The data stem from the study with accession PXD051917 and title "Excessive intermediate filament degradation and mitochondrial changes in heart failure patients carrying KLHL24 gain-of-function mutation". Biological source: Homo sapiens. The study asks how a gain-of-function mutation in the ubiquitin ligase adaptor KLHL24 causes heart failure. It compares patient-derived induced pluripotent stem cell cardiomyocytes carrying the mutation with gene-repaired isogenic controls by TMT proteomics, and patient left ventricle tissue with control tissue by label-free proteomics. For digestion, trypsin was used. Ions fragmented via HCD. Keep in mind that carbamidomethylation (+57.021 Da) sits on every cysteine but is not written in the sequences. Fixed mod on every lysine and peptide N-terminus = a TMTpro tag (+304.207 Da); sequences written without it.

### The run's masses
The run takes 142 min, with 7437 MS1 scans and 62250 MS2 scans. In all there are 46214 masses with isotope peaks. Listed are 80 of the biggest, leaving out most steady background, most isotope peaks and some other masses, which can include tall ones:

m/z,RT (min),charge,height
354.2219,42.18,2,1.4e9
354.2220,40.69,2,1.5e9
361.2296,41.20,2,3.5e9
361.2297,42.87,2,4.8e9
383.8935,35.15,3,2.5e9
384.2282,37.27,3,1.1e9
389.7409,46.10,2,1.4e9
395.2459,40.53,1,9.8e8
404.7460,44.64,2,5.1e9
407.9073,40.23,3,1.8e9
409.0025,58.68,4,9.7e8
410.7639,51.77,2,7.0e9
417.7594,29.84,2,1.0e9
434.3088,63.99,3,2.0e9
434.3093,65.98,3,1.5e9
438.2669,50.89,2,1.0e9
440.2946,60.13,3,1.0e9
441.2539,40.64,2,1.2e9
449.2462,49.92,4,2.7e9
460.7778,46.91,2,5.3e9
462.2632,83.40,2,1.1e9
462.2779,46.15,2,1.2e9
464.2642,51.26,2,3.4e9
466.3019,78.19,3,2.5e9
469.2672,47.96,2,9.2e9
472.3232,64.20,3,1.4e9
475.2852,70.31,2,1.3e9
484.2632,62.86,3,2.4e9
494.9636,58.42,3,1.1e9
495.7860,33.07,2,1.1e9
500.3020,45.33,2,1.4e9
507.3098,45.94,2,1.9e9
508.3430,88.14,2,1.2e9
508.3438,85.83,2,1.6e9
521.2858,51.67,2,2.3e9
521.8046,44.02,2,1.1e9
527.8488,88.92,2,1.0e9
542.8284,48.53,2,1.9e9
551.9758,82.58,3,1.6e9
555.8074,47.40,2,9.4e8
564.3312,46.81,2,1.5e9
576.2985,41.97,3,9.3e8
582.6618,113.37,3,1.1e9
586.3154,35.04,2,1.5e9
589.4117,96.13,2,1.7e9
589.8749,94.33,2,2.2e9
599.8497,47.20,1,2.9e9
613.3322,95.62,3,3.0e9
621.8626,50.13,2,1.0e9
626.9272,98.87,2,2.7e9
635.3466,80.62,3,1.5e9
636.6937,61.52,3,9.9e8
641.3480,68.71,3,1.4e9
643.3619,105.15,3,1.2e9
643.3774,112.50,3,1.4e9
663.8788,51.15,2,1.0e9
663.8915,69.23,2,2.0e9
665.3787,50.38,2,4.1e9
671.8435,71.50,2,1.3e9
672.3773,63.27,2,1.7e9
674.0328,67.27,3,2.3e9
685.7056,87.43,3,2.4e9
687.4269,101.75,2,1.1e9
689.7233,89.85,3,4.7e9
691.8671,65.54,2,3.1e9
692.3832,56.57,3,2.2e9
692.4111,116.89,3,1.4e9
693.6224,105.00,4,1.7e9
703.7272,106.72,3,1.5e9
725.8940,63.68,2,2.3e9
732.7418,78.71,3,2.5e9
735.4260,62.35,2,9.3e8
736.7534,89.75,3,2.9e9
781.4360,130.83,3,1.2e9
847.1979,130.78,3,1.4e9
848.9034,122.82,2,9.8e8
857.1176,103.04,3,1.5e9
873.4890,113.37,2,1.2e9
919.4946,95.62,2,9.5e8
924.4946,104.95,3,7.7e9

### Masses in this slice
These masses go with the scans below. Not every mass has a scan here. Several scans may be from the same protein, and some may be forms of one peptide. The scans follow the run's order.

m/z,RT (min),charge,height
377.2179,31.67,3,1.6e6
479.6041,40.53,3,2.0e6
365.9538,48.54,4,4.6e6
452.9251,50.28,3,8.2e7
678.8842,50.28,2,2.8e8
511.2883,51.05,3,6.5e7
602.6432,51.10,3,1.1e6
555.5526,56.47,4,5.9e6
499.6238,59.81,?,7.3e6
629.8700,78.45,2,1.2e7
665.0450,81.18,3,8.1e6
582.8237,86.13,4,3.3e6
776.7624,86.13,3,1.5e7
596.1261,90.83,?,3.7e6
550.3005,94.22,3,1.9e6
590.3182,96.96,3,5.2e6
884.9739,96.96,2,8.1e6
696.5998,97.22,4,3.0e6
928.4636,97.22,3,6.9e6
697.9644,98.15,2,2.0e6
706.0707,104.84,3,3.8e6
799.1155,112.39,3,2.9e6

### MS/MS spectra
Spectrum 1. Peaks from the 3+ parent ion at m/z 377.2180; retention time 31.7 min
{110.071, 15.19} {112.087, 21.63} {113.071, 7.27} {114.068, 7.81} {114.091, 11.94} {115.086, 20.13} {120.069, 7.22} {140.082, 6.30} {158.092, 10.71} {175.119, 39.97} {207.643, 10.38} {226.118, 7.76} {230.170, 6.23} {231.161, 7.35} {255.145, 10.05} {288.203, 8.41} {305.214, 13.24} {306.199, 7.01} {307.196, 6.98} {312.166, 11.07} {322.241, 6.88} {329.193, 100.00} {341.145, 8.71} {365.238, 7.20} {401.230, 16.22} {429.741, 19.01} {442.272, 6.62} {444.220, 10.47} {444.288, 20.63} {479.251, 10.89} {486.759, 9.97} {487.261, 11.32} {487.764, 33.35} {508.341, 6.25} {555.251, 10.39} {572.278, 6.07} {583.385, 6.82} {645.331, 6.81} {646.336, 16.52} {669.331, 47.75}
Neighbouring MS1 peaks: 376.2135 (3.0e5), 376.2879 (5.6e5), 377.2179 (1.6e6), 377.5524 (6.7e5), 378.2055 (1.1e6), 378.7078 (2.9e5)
What each peak is: 175.12 (y1 +R); 329.19 (y3 +GP); 444.22 (y4 +D); 572.28 (y5 +Q); 669.33 (y6 +P); 231.16 (b1^2 +R); 401.23 (b4^2 +PQD); 429.74 (b5^2 +G); 158.09 (y1-NH3); 255.15 (y2-NH3); 312.17 (y3-NH3); 555.25 (y5-NH3); 226.12 (int PQ); 341.15 (int PQD); 112.09 (Imm-R-NH3); 305.21 (intact tag)
Best candidate: RPQDGPR
Estimated confidence: 99%
Could also be: n/a

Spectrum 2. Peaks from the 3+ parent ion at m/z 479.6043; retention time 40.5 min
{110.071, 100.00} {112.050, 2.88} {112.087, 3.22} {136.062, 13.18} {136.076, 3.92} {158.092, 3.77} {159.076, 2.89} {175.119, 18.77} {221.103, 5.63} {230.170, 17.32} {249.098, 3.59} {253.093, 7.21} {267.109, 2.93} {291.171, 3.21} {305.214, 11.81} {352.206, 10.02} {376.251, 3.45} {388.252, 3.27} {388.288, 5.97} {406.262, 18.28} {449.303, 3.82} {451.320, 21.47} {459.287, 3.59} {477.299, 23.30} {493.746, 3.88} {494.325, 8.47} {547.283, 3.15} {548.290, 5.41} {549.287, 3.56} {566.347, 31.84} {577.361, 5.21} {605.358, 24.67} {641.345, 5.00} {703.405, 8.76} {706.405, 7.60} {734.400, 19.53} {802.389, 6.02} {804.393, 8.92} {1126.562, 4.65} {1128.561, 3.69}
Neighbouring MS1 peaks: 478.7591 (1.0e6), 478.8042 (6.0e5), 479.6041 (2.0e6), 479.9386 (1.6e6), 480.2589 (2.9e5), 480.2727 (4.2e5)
What each peak is: 451.32 (y1 +K); 566.35 (y2 +D); 703.41 (y3 +H); 352.21 (y3^2); 406.26 (b1 +T); 477.30 (b2 +A); 605.36 (b3 +Q); 734.40 (b4 +E); 493.75 (b6^2 +HD); 459.29 (b2-H2O); 449.30 (a2); 577.36 (a3); 706.41 (a4); 249.10 (int EH-H2O); 253.09 (int HD); 267.11 (int EH); 110.07 (Imm-H); 305.21 (intact tag)
Best candidate: TAQEHDK
Estimated confidence: 99%
Could also be: n/a

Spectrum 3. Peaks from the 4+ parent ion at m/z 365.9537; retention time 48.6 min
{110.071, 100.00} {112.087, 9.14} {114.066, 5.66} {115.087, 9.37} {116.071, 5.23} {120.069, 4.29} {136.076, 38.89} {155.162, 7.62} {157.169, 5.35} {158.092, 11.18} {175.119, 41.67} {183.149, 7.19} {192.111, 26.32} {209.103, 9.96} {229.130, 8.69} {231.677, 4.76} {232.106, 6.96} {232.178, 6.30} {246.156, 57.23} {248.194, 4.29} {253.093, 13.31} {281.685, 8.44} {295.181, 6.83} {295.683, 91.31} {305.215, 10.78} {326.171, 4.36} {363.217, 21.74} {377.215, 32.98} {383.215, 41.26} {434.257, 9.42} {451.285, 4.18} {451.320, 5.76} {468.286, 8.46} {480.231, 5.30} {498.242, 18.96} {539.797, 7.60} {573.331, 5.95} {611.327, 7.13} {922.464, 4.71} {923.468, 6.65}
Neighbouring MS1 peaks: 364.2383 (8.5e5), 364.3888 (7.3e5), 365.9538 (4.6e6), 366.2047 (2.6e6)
What each peak is: 175.12 (y1 +R); 246.16 (y2 +A); 383.22 (y3 +H); 192.11 (y3^2); 498.24 (y4 +D); 611.33 (y5 +L); 434.26 (b1 +E); 295.68 (b2^2 +R); 377.22 (b3^2 +Y); 539.80 (b6^2 +PLD); 158.09 (y1-NH3); 229.13 (y2-NH3); 480.23 (y4-H2O); 573.33 (b2-NH3); 209.10 (int HA); 253.09 (int DH); 326.17 (int PLD); 110.07 (Imm-H); 112.09 (Imm-R-NH3); 136.08 (Imm-Y); 305.22 (intact tag)
Best candidate: ERYPLDHAR
Estimated confidence: 99%
Could also be: n/a

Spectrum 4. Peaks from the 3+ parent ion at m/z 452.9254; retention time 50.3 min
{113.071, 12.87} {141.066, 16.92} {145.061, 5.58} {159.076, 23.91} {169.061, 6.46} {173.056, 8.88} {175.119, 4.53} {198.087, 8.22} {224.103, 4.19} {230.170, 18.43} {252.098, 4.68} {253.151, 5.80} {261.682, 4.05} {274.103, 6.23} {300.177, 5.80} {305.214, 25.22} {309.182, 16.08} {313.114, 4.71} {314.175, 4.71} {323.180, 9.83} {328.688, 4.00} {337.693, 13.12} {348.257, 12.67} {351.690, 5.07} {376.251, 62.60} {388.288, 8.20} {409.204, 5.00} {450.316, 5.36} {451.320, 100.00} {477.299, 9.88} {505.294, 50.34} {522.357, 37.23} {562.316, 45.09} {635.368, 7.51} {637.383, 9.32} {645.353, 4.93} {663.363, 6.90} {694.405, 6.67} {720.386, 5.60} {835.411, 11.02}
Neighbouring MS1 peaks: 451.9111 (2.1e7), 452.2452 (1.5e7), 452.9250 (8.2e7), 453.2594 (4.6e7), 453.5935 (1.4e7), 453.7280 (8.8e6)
What each peak is: 451.32 (y1 +K); 522.36 (y2 +A); 261.68 (y2^2); 637.38 (y3 +D); 694.41 (y4 +G); 376.25 (b1 +A); 505.29 (b2 +E); 562.32 (b3 +G); 663.36 (b4 +T); 720.39 (b5 +G); 835.41 (b6 +D); 645.35 (b4-H2O); 348.26 (a1); 477.30 (a2); 635.37 (a4); 141.07 (int GT-H2O); 145.06 (int GD-CO); 159.08 (int GT); 173.06 (int GD); 274.10 (int TGD); 305.21 (intact tag)
Best candidate: AEGTGDAK
Estimated confidence: 99%
Could also be: n/a

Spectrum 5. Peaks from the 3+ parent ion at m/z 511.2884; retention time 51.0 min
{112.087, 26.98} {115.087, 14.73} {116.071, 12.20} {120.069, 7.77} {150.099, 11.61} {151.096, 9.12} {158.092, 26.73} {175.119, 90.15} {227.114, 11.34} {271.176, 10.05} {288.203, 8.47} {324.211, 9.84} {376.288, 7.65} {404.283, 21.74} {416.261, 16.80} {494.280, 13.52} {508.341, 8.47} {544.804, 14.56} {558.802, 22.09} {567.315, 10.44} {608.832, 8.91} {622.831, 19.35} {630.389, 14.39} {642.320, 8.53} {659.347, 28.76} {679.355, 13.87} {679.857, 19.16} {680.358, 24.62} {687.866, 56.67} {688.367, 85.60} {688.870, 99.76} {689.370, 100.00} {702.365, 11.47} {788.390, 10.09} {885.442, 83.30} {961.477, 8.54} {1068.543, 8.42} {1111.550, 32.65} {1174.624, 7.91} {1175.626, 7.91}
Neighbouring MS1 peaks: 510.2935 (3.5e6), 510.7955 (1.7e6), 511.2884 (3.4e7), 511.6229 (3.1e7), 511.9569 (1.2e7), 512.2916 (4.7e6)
What each peak is: 175.12 (y1 +R); 288.20 (y2 +L); 416.26 (y3 +Q); 659.35 (y5 +NE); 788.39 (y6 +E); 885.44 (y7 +P); 404.28 (b1 +V); 324.21 (b3^2 +SR); 494.28 (b6^2 +PEN); 558.80 (b7^2 +E); 622.83 (b8^2 +Q); 158.09 (y1-NH3); 271.18 (y2-NH3); 642.32 (y5-NH3); 1111.55 (y9-NH3); 630.39 (b3-NH3); 376.29 (a1); 112.09 (Imm-R-NH3)
Best candidate: VSRPENEQLR
Estimated confidence: 99%
Could also be: n/a

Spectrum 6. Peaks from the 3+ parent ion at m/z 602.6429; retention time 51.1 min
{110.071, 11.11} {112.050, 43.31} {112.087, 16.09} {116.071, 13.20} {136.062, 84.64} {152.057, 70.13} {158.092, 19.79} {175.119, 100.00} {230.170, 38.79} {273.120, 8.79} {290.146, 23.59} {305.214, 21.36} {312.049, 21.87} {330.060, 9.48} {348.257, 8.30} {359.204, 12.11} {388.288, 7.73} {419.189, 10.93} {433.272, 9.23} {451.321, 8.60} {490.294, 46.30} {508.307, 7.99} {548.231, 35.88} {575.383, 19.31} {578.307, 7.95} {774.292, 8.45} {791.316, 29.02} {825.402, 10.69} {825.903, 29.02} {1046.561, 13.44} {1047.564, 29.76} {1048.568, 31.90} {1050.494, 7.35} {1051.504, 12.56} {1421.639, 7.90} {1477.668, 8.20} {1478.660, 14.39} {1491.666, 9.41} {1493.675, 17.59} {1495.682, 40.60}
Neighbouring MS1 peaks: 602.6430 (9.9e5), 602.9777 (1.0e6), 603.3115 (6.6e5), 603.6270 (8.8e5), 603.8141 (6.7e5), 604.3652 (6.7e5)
What each peak is: 175.12 (y1 +R); 290.15 (y2 +D); 419.19 (y3 +E); 548.23 (y4 +E); 791.32 (y6 +QD); 508.31 (b3^2 +YKD); 158.09 (y1-NH3); 273.12 (y2-NH3); 774.29 (y6-NH3); 112.09 (Imm-R-NH3); 305.21 (intact tag)
Best candidate: YKDQDEEDR
Estimated confidence: 99%
Could also be: n/a

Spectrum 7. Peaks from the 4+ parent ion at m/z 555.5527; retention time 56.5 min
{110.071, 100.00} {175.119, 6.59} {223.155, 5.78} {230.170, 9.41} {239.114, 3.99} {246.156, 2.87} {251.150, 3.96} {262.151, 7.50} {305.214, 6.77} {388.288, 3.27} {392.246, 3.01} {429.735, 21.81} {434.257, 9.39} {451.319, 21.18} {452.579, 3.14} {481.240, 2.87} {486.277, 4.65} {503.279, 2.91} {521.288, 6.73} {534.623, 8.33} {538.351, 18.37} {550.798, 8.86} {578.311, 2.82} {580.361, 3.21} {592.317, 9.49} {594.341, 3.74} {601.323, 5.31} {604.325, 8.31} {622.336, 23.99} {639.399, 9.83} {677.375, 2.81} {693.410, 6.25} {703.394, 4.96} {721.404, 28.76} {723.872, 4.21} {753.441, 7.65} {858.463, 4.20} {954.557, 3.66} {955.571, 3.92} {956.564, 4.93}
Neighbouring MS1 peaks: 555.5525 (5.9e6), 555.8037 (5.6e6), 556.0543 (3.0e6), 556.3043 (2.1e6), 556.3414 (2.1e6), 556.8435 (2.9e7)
What each peak is: 451.32 (y1 +K); 538.35 (y2 +S); 639.40 (y3 +T); 753.44 (y4 +N); 434.26 (b1 +E); 521.29 (b2 +S); 622.34 (b3 +T); 721.40 (b4 +V); 858.46 (b5 +H); 429.74 (b5^2); 486.28 (b6^2 +I); 550.80 (b7^2 +E); 601.32 (b8^2 +T); 503.28 (b2-H2O); 604.33 (b3-H2O); 703.39 (b4-H2O); 592.32 (b8-H2O^2); 594.34 (a3); 693.41 (a4); 223.16 (int HI-CO); 239.11 (int TH); 251.15 (int HI); 481.24 (int HIET); 110.07 (Imm-H); 305.21 (intact tag)
Best candidate: ESTVHIETHQNTSK
Estimated confidence: 99%
Could also be: n/a

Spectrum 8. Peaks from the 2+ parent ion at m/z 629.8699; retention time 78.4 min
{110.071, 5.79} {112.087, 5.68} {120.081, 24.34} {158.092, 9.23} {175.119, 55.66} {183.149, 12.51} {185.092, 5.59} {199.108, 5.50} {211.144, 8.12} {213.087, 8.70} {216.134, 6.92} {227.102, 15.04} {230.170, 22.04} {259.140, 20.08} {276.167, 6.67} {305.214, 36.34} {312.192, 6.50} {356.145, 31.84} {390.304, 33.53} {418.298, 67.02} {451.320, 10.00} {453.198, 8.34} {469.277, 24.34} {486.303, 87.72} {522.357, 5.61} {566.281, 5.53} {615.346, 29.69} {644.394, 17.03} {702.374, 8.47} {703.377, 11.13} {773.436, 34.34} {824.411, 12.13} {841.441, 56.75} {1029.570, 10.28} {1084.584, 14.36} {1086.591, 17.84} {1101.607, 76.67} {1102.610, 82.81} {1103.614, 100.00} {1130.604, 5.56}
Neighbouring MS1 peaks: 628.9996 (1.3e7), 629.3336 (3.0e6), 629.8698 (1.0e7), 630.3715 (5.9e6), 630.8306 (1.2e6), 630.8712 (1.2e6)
What each peak is: 175.12 (y1 +R); 276.17 (y2 +T); 486.30 (y4 +PI); 615.35 (y5 +E); 841.44 (y7 +PE); 418.30 (b1 +L); 644.39 (b3 +PE); 773.44 (b4 +E); 158.09 (y1-NH3); 259.14 (y2-NH3); 469.28 (y4-NH3); 824.41 (y7-NH3); 390.30 (a1); 183.15 (int PI-CO); 199.11 (int PE-CO); 211.14 (int PI); 227.10 (int PE); 312.19 (int PIT); 356.15 (int PEE); 453.20 (int PEEP); 566.28 (int PEEPI); 112.09 (Imm-R-NH3); 305.21 (intact tag)
Best candidate: LPEEPITR
Estimated confidence: 99%
Could also be: n/a

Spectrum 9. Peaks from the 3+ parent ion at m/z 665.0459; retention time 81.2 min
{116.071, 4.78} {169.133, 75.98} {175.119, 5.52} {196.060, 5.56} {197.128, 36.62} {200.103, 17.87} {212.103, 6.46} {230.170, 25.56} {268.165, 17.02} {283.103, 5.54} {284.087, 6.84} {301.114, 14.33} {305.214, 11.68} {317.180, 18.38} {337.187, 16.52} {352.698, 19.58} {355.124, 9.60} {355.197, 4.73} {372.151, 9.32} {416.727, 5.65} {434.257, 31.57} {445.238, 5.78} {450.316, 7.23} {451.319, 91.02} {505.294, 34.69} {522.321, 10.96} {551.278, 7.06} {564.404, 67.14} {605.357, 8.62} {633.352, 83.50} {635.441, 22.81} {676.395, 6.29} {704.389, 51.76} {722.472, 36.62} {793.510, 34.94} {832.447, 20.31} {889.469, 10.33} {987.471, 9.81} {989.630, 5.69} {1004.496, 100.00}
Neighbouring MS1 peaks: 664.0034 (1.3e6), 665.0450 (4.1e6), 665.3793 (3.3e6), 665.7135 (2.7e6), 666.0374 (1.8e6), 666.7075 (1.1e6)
What each peak is: 451.32 (y1 +K); 564.40 (y2 +I); 635.44 (y3 +A); 722.47 (y4 +S); 793.51 (y5 +A); 989.63 (y7 +PV); 434.26 (b1 +E); 505.29 (b2 +A); 633.35 (b3 +Q); 704.39 (b4 +A); 832.45 (b5 +Q); 889.47 (b6 +G); 1004.50 (b7 +D); 987.47 (b7-NH3); 605.36 (a3); 676.40 (a4); 169.13 (int PV-CO); 197.13 (int PV); 200.10 (int AQ); 268.17 (int PVA); 301.11 (int QGD); 355.20 (int PVAS); 372.15 (int AQGD); 305.21 (intact tag)
Best candidate: EAQAQGDPVASAIK
Estimated confidence: 99%
Could also be: n/a

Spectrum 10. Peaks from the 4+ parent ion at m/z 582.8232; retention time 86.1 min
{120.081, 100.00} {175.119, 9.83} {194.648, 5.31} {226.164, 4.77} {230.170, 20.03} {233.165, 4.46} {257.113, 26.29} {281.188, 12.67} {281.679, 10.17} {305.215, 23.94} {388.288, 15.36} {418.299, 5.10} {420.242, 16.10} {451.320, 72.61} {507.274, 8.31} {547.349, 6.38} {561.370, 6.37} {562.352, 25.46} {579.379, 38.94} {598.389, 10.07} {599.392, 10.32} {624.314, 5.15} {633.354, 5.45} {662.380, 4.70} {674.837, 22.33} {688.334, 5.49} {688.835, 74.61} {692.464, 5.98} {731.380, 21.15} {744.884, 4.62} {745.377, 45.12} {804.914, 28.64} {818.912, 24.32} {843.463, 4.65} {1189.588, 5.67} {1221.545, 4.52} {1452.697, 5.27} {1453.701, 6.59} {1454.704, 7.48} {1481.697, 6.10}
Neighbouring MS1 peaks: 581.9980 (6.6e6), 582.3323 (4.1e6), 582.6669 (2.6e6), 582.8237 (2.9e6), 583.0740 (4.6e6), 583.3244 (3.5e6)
What each peak is: 451.32 (y1 +K); 226.16 (y1^2); 579.38 (y2 +Q); 692.46 (y3 +I); 420.24 (b1 +D); 507.27 (b2 +S); 624.31 (b8^2); 688.84 (b9^2 +E); 745.38 (b10^2 +L); 818.91 (b11^2 +F); 561.37 (y2-H2O); 562.35 (y2-NH3); 281.68 (y2-NH3^2); 120.08 (Imm-F); 305.22 (intact tag)
Best candidate: DSPTQEREELFIQK
Estimated confidence: 99%
Could also be: n/a

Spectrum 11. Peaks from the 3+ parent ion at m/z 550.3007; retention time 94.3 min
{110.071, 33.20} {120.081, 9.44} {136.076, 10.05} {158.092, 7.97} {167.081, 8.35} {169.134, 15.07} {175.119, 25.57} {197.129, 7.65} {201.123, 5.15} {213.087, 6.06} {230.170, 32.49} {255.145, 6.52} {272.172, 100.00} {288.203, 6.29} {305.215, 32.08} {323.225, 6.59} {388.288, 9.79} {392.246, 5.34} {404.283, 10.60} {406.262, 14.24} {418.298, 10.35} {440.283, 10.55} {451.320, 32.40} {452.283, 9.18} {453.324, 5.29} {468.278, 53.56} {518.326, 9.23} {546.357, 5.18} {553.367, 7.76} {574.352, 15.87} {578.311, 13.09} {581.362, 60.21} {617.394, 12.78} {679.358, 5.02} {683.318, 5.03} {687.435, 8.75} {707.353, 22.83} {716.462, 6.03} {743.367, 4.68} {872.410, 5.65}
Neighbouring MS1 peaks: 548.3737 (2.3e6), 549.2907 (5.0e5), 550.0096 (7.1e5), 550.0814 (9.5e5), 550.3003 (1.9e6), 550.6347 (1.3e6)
What each peak is: 175.12 (y1 +R); 272.17 (y2 +P); 743.37 (y6); 872.41 (y7 +E); 468.28 (b1 +Y); 581.36 (b2 +I); 158.09 (y1-NH3); 255.15 (y2-NH3); 440.28 (a1); 553.37 (a2); 169.13 (int PV-CO); 197.13 (int PV); 213.09 (int DP); 136.08 (Imm-Y); 305.22 (intact tag)
Best candidate: YIPVEDLQDPR
Estimated confidence: 99%
Could also be: n/a

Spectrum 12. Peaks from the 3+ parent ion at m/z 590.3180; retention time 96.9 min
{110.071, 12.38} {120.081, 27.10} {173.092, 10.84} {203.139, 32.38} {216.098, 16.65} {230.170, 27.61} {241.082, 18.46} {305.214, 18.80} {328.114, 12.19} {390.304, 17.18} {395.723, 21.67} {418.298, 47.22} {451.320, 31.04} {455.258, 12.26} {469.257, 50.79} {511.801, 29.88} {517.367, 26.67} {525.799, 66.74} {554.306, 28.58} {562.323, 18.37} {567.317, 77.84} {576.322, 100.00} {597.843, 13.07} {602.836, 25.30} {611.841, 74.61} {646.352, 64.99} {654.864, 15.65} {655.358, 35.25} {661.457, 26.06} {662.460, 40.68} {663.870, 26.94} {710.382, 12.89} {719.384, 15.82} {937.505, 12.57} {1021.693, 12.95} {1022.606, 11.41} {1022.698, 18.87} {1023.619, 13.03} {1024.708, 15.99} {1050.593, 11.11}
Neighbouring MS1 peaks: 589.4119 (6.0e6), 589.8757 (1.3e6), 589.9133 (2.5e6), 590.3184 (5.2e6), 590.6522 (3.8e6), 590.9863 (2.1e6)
What each peak is: 203.14 (y2 +AL); 395.72 (b4^2); 937.51 (b5 +F); 469.26 (b5^2); 1050.59 (b6 +L); 525.80 (b6^2); 576.32 (b7^2 +T); 611.84 (b8^2 +A); 655.36 (b9^2 +S); 719.38 (b10^2 +Q); 567.32 (b7-H2O^2); 602.84 (b8-H2O^2); 646.35 (b9-H2O^2); 710.38 (b10-H2O^2); 173.09 (int TA); 216.10 (int SQ); 120.08 (Imm-F); 305.21 (intact tag)
Best candidate: RAEEFLTASQEAL
Estimated confidence: 99%
Could also be: n/a

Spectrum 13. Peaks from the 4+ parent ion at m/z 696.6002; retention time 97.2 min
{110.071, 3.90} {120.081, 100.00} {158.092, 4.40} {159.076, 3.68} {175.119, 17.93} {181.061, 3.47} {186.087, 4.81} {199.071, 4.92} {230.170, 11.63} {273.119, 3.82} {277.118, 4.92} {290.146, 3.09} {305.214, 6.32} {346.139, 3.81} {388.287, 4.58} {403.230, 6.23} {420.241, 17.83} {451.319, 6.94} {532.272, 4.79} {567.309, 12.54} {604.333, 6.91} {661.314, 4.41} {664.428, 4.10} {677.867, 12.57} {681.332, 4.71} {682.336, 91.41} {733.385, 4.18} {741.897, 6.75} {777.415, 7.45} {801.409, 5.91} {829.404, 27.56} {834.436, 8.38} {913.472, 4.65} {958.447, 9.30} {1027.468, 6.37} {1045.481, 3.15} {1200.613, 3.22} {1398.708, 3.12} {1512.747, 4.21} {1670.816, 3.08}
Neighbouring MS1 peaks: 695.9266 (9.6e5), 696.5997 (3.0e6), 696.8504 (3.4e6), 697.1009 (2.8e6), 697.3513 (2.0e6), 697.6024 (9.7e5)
What each peak is: 175.12 (y1 +R); 290.15 (y2 +D); 403.23 (y3 +I); 532.27 (y4 +E); 661.31 (y5 +E); 604.33 (y7^2 +NK); 677.87 (y8^2 +F); 741.90 (y9^2 +Q); 777.42 (y10^2 +A); 834.44 (y11^2 +N); 913.47 (y13^2 +SA); 420.24 (b1 +D); 567.31 (b2 +F); 682.34 (b3 +D); 829.40 (b4 +F); 958.45 (b5 +E); 1045.48 (b6 +S); 158.09 (y1-NH3); 273.12 (y2-NH3); 733.39 (y9-NH3^2); 1027.47 (b6-H2O); 801.41 (a4); 159.08 (int SA); 186.09 (int AN); 277.12 (int FE); 120.08 (Imm-F); 305.21 (intact tag)
Best candidate: DFDFESANAQFNKEEIDR
Estimated confidence: 99%
Could also be: n/a

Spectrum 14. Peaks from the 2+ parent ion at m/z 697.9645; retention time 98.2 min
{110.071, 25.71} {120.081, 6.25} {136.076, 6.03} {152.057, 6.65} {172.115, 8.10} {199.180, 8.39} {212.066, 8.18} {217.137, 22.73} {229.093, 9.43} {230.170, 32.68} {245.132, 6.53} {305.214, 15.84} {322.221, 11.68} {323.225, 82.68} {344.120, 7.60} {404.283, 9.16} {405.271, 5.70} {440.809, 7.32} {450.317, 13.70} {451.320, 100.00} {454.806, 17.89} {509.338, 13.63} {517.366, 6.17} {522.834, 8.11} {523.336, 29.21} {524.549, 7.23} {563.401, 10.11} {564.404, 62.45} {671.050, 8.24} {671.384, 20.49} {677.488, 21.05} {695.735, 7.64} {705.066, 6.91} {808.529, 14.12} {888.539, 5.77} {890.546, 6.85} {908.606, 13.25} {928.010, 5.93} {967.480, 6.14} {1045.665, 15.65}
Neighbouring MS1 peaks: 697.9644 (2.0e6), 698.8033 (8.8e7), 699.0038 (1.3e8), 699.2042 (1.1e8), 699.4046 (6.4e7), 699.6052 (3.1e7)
What each peak is: 451.32 (y1 +K); 564.40 (y2 +L); 404.28 (b1 +V); 517.37 (b2 +L); 305.21 (intact tag)
Best candidate: VLSLNLK
Estimated confidence: 55%
Could also be: VLVSLQK, 5%; other, 40%

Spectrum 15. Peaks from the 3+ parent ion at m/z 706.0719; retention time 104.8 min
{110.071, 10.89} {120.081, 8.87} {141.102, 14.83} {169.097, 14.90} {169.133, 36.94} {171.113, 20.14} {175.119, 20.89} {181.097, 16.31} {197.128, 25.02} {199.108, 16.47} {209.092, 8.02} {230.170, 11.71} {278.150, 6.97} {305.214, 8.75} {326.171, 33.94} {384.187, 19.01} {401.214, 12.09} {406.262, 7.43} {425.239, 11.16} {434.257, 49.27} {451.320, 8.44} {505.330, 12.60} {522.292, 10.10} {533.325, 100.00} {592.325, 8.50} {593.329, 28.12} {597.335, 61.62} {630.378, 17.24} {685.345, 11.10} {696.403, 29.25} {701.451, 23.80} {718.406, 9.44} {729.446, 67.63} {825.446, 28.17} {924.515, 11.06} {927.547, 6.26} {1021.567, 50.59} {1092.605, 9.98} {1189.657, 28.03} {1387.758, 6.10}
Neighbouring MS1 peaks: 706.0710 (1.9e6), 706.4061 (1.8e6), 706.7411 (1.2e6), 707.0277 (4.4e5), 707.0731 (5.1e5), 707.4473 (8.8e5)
What each peak is: 175.12 (y1 +R); 401.21 (y3 +PE); 597.34 (y5 +PV); 696.40 (y6 +V); 825.45 (y7 +E); 924.52 (y8 +V); 1021.57 (y9 +P); 1092.61 (y10 +A); 1189.66 (y11 +P); 1387.76 (y13 +PT); 434.26 (b1 +E); 533.33 (b2 +V); 630.38 (b3 +P); 729.45 (b4 +V); 927.55 (b6 +PT); 384.19 (y3-NH3); 406.26 (a1); 505.33 (a2); 701.45 (a4); 141.10 (int PA-CO); 169.10 (int PA); 169.13 (int VP-CO); 171.11 (int PT-CO); 181.10 (int PT-H2O); 197.13 (int VP); 199.11 (int PT); 326.17 (int PVE); 425.24 (int PVEV); 522.29 (int PVEVP); 593.33 (int PAPVEV); 305.21 (intact tag)
Best candidate: EVPVPTPAPVEVPVPER
Estimated confidence: 99%
Could also be: n/a

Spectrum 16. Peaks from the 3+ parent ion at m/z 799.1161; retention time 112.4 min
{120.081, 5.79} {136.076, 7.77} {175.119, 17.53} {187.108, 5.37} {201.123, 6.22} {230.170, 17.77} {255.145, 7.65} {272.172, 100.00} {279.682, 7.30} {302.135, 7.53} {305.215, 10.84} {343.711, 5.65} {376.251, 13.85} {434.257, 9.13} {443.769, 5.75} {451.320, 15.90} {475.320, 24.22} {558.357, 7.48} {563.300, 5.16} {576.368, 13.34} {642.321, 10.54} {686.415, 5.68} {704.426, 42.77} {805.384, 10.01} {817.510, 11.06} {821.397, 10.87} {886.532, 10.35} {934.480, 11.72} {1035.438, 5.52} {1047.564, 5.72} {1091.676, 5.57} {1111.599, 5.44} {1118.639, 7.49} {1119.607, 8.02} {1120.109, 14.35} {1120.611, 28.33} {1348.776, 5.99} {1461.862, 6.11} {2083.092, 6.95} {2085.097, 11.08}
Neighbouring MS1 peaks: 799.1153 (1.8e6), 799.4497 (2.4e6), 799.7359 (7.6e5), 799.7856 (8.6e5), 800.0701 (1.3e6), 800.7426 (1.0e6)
What each peak is: 451.32 (y1 +K); 1091.68 (y6); 1348.78 (y8 +QE); 1461.86 (y9 +L); 434.26 (b1 +E); 563.30 (b2 +E); 821.40 (b5 +NSG); 934.48 (b6 +L); 1047.56 (b7 +L); 305.22 (intact tag)
Best candidate: EENSGLLQELEELRK
Estimated confidence: 90%
Could also be: n/a
Likely co-fragmented peptide: AVTQISVDLMDDYPASDPR (3+, m/z 799.74): 175.12 (y1); 272.17 (y2); 475.32 (b2); 576.37 (b3); 642.32 (y6); 704.43 (b4); 805.38 (y7); 817.51 (b5); 1035.44 (y9); 1118.64 (b8)

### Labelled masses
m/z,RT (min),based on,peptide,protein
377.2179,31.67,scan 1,RPQDGPR,SETD1A
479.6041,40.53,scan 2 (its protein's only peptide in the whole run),TAQEHDK,VTA1 (rests on one peptide)
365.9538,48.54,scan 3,ERYPLDHAR,NEMF
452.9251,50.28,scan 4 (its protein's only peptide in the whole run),AEGTGDAK,HMGN4 (rests on one peptide)
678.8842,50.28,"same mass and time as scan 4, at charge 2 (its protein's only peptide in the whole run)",AEGTGDAK,HMGN4 (rests on one peptide)
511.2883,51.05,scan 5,VSRPENEQLR,LSM14A
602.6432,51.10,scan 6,YKDQDEEDR,NEMF
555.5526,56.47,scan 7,ESTVHIETHQNTSK,NEMF
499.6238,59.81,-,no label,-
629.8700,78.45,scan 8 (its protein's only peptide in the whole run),LPEEPITR,MRPL9 (rests on one peptide)
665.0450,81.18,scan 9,EAQAQGDPVASAIK,NEMF
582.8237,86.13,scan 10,DSPTQEREELFIQK,PPP2R5D
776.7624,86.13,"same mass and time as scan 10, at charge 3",DSPTQEREELFIQK,PPP2R5D
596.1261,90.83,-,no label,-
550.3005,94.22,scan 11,YIPVEDLQDPR,SETD1A
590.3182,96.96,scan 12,RAEEFLTASQEAL,PPP2R5D
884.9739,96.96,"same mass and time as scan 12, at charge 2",RAEEFLTASQEAL,PPP2R5D
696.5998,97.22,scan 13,DFDFESANAQFNKEEIDR,LSM14A
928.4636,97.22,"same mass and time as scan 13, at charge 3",DFDFESANAQFNKEEIDR,LSM14A
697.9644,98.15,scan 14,VLSLNLK (uncertain),-
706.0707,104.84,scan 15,EVPVPTPAPVEVPVPER,SETD1A
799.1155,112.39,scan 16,EENSGLLQELEELRK,CLIP1

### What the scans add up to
- Scans 1, 11 and 15: 3 peptides of Histone-lysine N-methyltransferase SETD1A (SETD1A, O15047). These scans cover residues 54-64, 1083-1099 and 1481-1487 of its 1707 residues.
- Scans 3, 6, 7 and 9: 4 peptides of Ribosome quality control complex subunit NEMF (NEMF, O60524). These scans cover residues 151-159, 384-397, 847-860 and 883-891 of its 1076 residues.
- Scans 5 and 13: 2 peptides of Protein LSM14 homolog A (LSM14A, Q8ND56). These scans cover residues 244-253 and 295-312 of its 463 residues.
- Scans 10 and 12: 2 peptides of Serine/threonine-protein phosphatase 2A 56 kDa regulatory subunit delta isoform (PPP2R5D, Q14738). These scans cover residues 108-121 and 590-602 of its 602 residues.